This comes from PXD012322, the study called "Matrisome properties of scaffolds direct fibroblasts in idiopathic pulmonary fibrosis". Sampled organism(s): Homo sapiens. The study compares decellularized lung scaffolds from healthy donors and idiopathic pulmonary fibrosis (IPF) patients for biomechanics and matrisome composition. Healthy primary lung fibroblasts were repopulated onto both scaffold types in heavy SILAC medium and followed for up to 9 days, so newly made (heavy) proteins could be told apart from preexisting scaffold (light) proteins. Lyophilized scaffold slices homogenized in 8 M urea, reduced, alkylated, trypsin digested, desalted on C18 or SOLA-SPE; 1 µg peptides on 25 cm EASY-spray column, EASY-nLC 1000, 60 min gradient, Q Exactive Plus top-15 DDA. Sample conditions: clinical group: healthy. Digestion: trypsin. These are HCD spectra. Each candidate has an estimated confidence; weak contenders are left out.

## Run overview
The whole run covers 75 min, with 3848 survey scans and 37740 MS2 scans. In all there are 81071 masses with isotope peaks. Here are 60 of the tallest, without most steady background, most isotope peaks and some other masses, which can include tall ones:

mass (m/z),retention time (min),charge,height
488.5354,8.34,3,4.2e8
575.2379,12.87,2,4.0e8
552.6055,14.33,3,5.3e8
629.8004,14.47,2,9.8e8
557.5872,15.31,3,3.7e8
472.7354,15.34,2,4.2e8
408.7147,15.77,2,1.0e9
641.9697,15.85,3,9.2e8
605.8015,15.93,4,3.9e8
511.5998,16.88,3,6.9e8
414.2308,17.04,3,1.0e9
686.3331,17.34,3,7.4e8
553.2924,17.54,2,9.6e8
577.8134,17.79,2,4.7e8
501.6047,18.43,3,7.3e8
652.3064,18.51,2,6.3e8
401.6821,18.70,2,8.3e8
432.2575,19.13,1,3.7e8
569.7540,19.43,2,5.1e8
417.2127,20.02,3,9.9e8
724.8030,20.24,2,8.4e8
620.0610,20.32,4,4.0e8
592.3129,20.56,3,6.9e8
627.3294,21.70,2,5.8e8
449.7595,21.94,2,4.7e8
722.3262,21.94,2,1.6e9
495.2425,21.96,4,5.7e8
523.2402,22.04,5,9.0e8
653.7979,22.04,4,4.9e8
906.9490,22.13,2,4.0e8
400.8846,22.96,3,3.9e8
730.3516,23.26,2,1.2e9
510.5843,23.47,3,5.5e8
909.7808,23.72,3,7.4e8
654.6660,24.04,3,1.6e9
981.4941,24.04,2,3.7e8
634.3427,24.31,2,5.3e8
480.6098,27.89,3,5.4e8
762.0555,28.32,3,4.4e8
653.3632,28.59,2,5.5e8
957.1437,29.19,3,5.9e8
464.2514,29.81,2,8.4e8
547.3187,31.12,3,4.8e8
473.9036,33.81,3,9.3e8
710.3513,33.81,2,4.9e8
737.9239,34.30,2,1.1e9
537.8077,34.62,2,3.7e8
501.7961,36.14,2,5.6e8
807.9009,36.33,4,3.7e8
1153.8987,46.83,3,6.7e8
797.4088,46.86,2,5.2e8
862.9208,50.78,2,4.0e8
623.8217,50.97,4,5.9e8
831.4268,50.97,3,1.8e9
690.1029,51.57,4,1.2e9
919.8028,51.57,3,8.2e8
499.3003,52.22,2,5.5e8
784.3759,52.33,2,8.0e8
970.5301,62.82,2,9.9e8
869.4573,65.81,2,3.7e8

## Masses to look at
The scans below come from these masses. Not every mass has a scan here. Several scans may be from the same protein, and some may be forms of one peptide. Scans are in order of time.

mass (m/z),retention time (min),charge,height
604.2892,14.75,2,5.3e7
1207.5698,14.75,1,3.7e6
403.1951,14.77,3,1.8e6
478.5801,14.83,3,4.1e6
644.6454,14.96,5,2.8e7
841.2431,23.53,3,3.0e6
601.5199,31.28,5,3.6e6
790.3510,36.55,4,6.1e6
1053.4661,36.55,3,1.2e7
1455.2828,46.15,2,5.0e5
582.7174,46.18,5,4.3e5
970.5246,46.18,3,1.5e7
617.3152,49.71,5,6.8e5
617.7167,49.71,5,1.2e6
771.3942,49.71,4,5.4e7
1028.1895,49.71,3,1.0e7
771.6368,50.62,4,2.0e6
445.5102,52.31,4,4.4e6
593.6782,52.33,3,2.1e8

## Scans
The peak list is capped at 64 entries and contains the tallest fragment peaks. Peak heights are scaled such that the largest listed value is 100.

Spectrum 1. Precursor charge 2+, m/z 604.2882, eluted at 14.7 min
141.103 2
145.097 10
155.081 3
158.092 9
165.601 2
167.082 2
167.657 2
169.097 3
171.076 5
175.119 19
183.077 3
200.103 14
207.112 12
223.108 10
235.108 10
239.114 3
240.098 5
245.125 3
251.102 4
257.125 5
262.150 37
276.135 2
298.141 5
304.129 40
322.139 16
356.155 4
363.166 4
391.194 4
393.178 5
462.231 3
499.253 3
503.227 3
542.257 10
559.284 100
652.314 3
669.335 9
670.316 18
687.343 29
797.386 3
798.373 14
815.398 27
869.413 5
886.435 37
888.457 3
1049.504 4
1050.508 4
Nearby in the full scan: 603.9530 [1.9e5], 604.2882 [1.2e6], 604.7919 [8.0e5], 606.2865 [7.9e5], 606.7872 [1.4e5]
Fragment assignments:
559.28 y5
304.13 b3-H2O
262.15 y2
886.44 y8
687.34 y6
815.40 y7
175.12 y1
670.32 y6-NH3
322.14 b3
798.37 y7-NH3
200.10 internal-AQ
207.11 internal-YA-CO
542.26 y5-NH3
235.11 internal-YA
223.11 internal-SY-CO
158.09 y1-NH3
669.34 y6-H2O
257.13 internal-QQ
393.18 b4
298.14 internal-PAE
869.41 y8-NH3
1050.51 y9 isotope
251.10 internal-SY
1049.50 y9
391.19 y3
363.17 internal-YAQ
169.10 internal-PA
797.39 y7-H2O
462.23 y4
245.13 y2-NH3
503.23 b5-H2O
141.10 internal-PA-CO
Possible identities: {"ASYAQQPAESR": "secure, 99%"}

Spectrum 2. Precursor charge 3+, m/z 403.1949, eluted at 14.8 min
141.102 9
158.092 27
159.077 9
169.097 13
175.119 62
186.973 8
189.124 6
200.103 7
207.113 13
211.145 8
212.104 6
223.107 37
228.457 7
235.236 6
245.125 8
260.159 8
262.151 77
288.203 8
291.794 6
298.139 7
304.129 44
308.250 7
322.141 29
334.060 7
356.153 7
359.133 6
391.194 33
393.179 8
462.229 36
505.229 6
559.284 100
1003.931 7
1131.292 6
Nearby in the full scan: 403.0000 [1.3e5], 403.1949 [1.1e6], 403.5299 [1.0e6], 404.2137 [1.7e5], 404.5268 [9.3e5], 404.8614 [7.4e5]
Same neutral mass as scan 1, in a different charge state and at about the same time. Shared peaks include that scan's b3, b4, y1, y2, y3, y4 and y5.
Fragment assignments:
559.28 y5
262.15 y2
175.12 y1
304.13 b3-H2O
223.11 y4-NH3++
462.23 y4
391.19 y3
322.14 b3
158.09 y1-NH3
169.10 internal-PA
159.08 b2
141.10 internal-PA-CO
393.18 b4
245.13 y2-NH3
200.10 internal-AQ
298.14 internal-PAE
Possible identities: {"ASYAQQPAESR": "secure, 99%"}

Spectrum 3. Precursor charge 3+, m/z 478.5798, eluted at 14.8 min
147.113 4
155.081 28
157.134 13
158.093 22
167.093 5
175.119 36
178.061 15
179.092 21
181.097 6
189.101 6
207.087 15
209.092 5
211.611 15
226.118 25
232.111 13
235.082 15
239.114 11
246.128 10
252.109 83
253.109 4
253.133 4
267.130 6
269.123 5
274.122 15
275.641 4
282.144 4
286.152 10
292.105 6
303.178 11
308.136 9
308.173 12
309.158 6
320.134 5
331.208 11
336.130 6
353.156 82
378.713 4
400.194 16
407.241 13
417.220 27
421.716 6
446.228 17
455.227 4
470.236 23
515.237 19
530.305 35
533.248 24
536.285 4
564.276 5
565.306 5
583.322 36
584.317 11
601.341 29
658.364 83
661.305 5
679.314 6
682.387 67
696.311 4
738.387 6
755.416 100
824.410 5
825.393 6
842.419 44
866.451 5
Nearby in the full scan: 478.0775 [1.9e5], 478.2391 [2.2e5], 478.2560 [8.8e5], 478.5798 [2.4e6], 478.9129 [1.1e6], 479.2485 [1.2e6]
Fragment assignments:
755.42 y7
658.36 y6
252.11 b2
353.16 b3
175.12 y1
530.31 y4
601.34 y5
155.08 internal-PG
417.22 y3
226.12 internal-QP
533.25 b5-H2O
158.09 y1-NH3
400.19 y3-NH3
239.11 internal-HT
584.32 y5-NH3
303.18 y2
286.15 y2-NH3
267.13 b5-H2O++
738.39 y7-NH3
679.31 b6
866.45 y8-NH3
661.31 b6-H2O
Possible identities: {"(+57.02)-GHTPTQPGALNQR": "favoured, 75%"}

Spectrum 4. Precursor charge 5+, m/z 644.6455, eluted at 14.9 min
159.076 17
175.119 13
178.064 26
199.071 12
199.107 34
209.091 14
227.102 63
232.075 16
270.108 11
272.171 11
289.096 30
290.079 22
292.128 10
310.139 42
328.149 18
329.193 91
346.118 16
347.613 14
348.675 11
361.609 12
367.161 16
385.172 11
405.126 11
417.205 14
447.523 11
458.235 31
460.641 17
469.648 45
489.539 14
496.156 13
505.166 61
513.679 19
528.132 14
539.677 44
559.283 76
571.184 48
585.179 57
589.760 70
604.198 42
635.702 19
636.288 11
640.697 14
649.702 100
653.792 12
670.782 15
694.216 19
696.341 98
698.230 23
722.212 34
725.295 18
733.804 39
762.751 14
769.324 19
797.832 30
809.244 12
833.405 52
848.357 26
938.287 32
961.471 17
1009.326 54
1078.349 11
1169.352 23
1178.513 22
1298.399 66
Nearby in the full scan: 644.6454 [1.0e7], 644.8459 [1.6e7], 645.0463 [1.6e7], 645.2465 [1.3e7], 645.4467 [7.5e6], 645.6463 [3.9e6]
Fragment assignments: none
Possible identities: none found

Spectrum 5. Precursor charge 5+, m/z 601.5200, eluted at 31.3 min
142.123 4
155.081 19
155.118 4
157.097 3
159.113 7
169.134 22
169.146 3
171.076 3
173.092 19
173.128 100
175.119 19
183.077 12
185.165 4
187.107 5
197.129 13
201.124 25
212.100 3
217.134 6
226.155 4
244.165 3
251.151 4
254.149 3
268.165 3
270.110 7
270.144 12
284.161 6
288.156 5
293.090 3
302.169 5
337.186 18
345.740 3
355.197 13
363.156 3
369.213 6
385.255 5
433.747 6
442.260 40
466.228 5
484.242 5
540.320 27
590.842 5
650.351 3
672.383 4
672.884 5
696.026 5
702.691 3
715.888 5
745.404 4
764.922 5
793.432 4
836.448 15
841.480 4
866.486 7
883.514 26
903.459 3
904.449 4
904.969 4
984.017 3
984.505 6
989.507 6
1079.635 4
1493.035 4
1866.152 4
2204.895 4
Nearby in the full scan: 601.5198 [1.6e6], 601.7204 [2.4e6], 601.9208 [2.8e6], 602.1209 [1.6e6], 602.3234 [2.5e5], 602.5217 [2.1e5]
Fragment assignments:
442.26 y8++
540.32 y10++
883.51 y8
173.09 a2
175.12 y1
836.45 y16++
183.08 b2-H2O
270.14 internal-TVS-H2O
866.49 y8-NH3
270.11 b3-H2O
284.16 internal-SIT-H2O
433.75 y8-NH3++
288.16 internal-TVS
484.24 b5-H2O
715.89 y13++
672.88 y12++ isotope
590.84 y11++
385.26 y3
302.17 internal-SIT
904.97 y17++
1079.64 y10
672.38 y12++
254.15 internal-VPG
984.02 y19++
903.46 b18-H2O++
Possible identities: {"EASITVSVLHGTHSGPSYTPVPGSTRPIR": "probable, 90%"}

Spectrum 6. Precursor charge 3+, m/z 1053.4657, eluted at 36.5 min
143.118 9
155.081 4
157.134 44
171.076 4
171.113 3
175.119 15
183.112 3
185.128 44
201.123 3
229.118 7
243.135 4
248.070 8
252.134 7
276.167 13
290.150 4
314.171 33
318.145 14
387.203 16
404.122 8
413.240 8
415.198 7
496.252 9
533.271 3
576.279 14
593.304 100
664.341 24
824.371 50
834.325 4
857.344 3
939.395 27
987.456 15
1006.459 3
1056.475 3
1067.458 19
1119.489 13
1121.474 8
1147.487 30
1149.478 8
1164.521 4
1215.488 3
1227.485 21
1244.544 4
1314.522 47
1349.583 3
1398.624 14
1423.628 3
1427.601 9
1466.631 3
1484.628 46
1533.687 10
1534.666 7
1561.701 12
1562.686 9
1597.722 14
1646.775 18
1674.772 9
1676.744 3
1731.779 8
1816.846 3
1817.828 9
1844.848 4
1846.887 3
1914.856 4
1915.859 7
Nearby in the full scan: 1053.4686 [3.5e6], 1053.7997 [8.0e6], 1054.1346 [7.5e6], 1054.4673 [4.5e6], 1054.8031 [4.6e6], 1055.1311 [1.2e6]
Fragment assignments:
593.30 y5
824.37 y7
1314.52 y11
1484.63 y13
185.13 b2
157.13 a2
314.17 b3
1147.49 b9
939.40 y8
664.34 y6
1227.49 y10
1067.46 y9
1646.78 a14
175.12 y1
987.46 b8
1398.62 b12
576.28 y5-NH3
318.15 internal-PGY
1597.72 y14
276.17 y2
1119.49 a9
1427.60 y12
1674.77 b14
496.25 y4
143.12 internal-IG-CO
1731.78 b15
404.12 internal-C(+57.02)QD
413.24 b4
248.07 internal-SC(+57.02)
415.20 internal-PPGY
252.13 internal-PPG
229.12 internal-EV
1915.86 y17 isotope
243.14 internal-LE
1164.52 y20++
155.08 internal-PG
1244.54 b10
1914.86 y17
1844.85 b16
1466.63 y13-H2O
183.11 internal-LS-H2O
201.12 internal-LS
171.11 internal-IG
1006.46 y18++
Possible identities: {"ALEVEEC(+57.02)RC(+57.02)PPGYIGLSC(+57.02)QDC(+57.02)APGYTR": "secure, 99%"}

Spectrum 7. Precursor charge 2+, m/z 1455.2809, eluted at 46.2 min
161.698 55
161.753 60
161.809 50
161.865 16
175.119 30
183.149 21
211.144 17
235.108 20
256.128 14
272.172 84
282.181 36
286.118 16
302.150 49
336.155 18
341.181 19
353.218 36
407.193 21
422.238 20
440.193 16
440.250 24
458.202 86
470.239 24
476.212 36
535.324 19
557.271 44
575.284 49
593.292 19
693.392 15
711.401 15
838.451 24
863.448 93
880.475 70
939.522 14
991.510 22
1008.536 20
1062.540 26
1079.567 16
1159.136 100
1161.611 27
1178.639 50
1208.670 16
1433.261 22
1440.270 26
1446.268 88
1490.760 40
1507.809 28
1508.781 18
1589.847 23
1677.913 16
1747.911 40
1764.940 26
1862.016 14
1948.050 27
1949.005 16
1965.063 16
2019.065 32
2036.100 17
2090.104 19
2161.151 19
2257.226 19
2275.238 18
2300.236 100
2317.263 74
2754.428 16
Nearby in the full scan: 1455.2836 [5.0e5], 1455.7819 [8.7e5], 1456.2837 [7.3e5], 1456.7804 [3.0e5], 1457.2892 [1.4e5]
Fragment assignments:
1159.14 y23++
2300.24 y23-NH3
863.45 y8-NH3
1446.27 prec-H2O++
272.17 y2
2317.26 y23
880.48 y8
1178.64 y11
575.28 b6-H2O
302.15 b3-H2O
1490.76 y14-NH3
1747.91 y17-NH3
353.22 internal-PLAA
282.18 internal-PLA
476.21 b5-H2O
2019.07 y20-NH3
175.12 y1
1507.81 y14
1948.05 y19-NH3
1161.61 y11-NH3
1062.54 y10-NH3
1764.94 y17
440.25 internal-PLAAS
1589.85 y15-NH3
991.51 y9-NH3
407.19 b4
183.15 internal-PL-CO
235.11 internal-FS
1008.54 y9
593.29 b6
2090.10 y21-NH3
336.16 internal-TFS
211.14 internal-PL
2036.10 y20
1208.67 y24++
1079.57 y10
1677.91 y16
1965.06 y19
939.52 y18++
Possible identities: {"ATFSSVPLAASISAVSLEVAQPGPSNRPR": "secure, 99%"}

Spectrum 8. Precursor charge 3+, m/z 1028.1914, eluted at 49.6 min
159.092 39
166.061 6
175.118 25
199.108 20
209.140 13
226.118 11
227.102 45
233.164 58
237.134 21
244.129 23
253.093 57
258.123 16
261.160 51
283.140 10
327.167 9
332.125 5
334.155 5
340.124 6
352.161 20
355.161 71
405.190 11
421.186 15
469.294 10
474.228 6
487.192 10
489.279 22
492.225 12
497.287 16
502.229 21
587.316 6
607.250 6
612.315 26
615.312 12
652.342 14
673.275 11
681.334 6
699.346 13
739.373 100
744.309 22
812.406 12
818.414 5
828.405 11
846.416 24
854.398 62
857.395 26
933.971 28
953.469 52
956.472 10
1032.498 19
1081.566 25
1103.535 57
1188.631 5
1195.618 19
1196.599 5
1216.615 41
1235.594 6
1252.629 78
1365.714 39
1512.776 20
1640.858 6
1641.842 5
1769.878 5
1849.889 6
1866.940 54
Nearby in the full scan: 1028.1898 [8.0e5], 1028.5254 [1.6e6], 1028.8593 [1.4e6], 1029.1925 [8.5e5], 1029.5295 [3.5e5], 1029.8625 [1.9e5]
Fragment assignments:
739.37 y7
1252.63 y12
355.16 internal-PEQ
854.40 y8
233.16 a2
1103.54 b9
253.09 internal-HD
1866.94 y17
953.47 y9
261.16 b2
227.10 internal-PE
1216.62 b10
159.09 immonium W
1365.71 y13
933.97 y17++
612.32 b5
1081.57 y10
175.12 y1
846.42 b7
489.28 y5
237.13 internal-VH
502.23 internal-PEQF
352.16 internal-VHD
1512.78 y14
199.11 internal-PE-CO
1195.62 y11
1032.50 b8
497.29 b4
258.12 internal-WA
421.19 internal-SFW
652.34 y6
699.35 b6
209.14 internal-VH-CO
615.31 internal-PEQFL
812.41 y15-NH3++
492.23 internal-SFWA
405.19 internal-FWA
828.41 b7-H2O
487.19 internal-HDSF
469.29 a4
1235.59 y12-NH3
340.12 internal-HDS
681.33 b6-H2O
1769.88 y16
334.16 internal-FW
Possible identities: {"FLVHDSFWALPEQFLGNKVDSYGGSLR": "secure, 99%"}

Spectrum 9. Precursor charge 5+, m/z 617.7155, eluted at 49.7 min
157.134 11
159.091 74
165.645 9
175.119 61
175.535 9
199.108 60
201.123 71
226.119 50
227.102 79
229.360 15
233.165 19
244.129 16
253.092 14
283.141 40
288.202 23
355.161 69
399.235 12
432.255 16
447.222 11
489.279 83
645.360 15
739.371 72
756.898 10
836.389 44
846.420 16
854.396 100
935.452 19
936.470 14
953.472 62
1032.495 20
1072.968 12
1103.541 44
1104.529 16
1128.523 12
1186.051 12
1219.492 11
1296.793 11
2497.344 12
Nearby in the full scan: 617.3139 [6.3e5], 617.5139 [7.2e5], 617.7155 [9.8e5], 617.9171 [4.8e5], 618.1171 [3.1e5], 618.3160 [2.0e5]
Fragment assignments:
854.40 y8
489.28 y5
227.10 internal-PE
159.09 immonium W
739.37 y7
201.12 internal-SL
355.16 internal-PEQ
953.47 y9
175.12 y1
199.11 internal-PE-CO
836.39 y8-H2O
1103.54 b9
288.20 y2
1032.50 b8
935.45 y9-H2O
233.17 a2
846.42 b7
432.26 y4
253.09 internal-HD
399.24 internal-GNKV
756.90 y14++
Possible identities: {"FLVHDSFWALPEQFLGNKVDSYGGSLR picked at isotope +2": "probable, 85%"}

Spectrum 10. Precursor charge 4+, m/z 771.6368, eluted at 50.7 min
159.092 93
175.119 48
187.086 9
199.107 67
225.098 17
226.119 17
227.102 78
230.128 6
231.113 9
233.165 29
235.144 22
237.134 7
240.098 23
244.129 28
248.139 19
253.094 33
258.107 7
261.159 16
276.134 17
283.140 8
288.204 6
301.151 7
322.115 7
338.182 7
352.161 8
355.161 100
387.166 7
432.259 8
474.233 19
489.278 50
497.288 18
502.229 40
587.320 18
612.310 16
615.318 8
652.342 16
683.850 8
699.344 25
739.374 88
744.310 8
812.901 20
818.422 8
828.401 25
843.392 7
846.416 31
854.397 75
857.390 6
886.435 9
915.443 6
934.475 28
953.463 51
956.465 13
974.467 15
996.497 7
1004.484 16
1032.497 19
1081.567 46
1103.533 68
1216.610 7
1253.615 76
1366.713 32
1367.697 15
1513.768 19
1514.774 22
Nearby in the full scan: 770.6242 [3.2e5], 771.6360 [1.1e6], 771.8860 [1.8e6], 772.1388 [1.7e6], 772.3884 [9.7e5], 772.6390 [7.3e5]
Against scan 8, this peptide measures about 0.97 Da heavier. Shared peaks include scan 8's b10, y1, y5, y6, y7, y8, y9 and y10. Moved by the same mass, divided by the ion's charge: scan 8's y12 to 1253.62, y14 to 1513.77, y17++ to 934.48.
Fragment assignments:
355.16 internal-PEQ
159.09 immonium W
739.37 y7
227.10 internal-PE
1253.62 y12
854.40 y8
1103.53 b9
199.11 internal-PE-CO
953.46 y9
489.28 y5
175.12 y1
1081.57 y10
502.23 internal-PEQF
253.09 internal-HD
1366.71 y13
846.42 b7
233.17 a2
244.13 internal-N(+0.98)K
934.48 y17++
699.34 b6
828.40 b7-H2O
240.10 internal-EQ-H2O
1514.77 y14 isotope
812.90 y15-NH3++
248.14 internal-QF-CO
1032.50 b8
1513.77 y14
497.29 b4
225.10 internal-HD-CO
276.13 internal-QF
652.34 y6
261.16 b2
612.31 b5
352.16 internal-VHD
615.32 internal-PEQFL
683.85 y13++
818.42 a7
432.26 y4
258.11 internal-EQ
1216.61 b10
237.13 internal-VH
301.15 internal-GN(+0.98)K
288.20 y2
Possible identities: {"FLVHDSFWALPEQFLGN(+0.98)KVDSYGGSLR": "probable, 95%"}

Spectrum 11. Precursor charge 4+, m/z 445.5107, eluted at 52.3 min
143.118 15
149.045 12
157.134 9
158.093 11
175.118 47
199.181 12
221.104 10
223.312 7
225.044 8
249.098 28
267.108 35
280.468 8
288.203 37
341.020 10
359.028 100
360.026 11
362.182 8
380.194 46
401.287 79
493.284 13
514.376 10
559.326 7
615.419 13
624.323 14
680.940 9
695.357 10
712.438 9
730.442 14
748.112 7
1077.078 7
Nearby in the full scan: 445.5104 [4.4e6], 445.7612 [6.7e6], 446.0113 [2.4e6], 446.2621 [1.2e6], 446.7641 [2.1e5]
Fragment assignments:
401.29 y3
175.12 y1
380.19 b3
288.20 y2
267.11 b2
249.10 b2-H2O
730.44 y6
624.32 b5
493.28 b4
615.42 y5
158.09 y1-NH3
695.36 b6
514.38 y4
712.44 y6-H2O
362.18 b3-H2O
Possible identities: {"EHLLMALAGIDTLLIR": "secure, 99%"}

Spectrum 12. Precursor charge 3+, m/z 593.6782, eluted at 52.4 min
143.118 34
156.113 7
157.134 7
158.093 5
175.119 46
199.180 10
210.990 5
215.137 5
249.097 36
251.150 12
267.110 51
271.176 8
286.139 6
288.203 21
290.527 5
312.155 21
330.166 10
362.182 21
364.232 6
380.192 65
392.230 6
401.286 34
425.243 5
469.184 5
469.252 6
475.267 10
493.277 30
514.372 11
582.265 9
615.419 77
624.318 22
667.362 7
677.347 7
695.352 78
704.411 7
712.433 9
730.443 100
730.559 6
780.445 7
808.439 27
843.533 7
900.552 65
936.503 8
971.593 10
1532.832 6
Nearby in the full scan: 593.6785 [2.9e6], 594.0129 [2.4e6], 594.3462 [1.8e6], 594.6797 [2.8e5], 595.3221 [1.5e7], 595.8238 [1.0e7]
Same neutral mass as scan 11, at another charge and at about the same time. Recurring here: that scan's b5, b6, y1, y2, y3, y4, y5 and y6.
Fragment assignments:
730.44 y6
695.35 b6
615.42 y5
900.55 y8
380.19 b3
267.11 b2
175.12 y1
249.10 b2-H2O
401.29 y3
493.28 b4
808.44 b7
624.32 b5
312.16 internal-IDT-H2O
362.18 b3-H2O
288.20 y2
251.15 internal-HL
514.37 y4
475.27 b4-H2O
971.59 y9
330.17 internal-IDT
712.43 y6-H2O
936.50 b9
271.18 y2-NH3
667.36 a6
780.45 a7
677.35 b6-H2O
843.53 y7
286.14 internal-GID
364.23 internal-HLL
158.09 y1-NH3
215.14 internal-TL
Possible identities: {"EHLLMALAGIDTLLIR": "secure, 99%"}

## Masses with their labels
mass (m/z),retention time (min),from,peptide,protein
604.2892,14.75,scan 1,ASYAQQPAESR,HSPG2
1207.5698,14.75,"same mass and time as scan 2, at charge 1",ASYAQQPAESR,HSPG2
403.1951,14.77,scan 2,ASYAQQPAESR,HSPG2
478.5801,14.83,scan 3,(+57.02)-GHTPTQPGALNQR (uncertain),"HSPG2, if the peptide is right"
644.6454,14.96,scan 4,unknown,-
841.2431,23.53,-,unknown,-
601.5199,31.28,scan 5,EASITVSVLHGTHSGPSYTPVPGSTRPIR,HSPG2
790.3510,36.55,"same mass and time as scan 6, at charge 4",ALEVEEC(+57.02)RC(+57.02)PPGYIGLSC(+57.02)QDC(+57.02)APGYTR,HSPG2
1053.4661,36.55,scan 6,ALEVEEC(+57.02)RC(+57.02)PPGYIGLSC(+57.02)QDC(+57.02)APGYTR,HSPG2
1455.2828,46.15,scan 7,ATFSSVPLAASISAVSLEVAQPGPSNRPR,HSPG2
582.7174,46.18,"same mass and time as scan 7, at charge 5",ATFSSVPLAASISAVSLEVAQPGPSNRPR,HSPG2
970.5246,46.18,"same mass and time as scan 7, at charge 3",ATFSSVPLAASISAVSLEVAQPGPSNRPR,HSPG2
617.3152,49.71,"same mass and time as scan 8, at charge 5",FLVHDSFWALPEQFLGNKVDSYGGSLR,HSPG2
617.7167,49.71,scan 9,FLVHDSFWALPEQFLGNKVDSYGGSLR picked at isotope +2,HSPG2
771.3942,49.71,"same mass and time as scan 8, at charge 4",FLVHDSFWALPEQFLGNKVDSYGGSLR,HSPG2
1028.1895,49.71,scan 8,FLVHDSFWALPEQFLGNKVDSYGGSLR,HSPG2
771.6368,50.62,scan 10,FLVHDSFWALPEQFLGN(+0.98)KVDSYGGSLR,HSPG2
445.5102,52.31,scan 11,EHLLMALAGIDTLLIR,HSPG2
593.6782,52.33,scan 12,EHLLMALAGIDTLLIR,HSPG2

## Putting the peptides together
- Scans 1, 2, 5, 6, 7, 8, 9, 10, 11 and 12: 6 peptides of Basement membrane-specific heparan sulfate proteoglycan core protein (HSPG2, P98160). These scans cover residues 589-615, 1075-1101, 1495-1550 and 2127-2155 of its 4391 residues. Scan 3 may belong here too.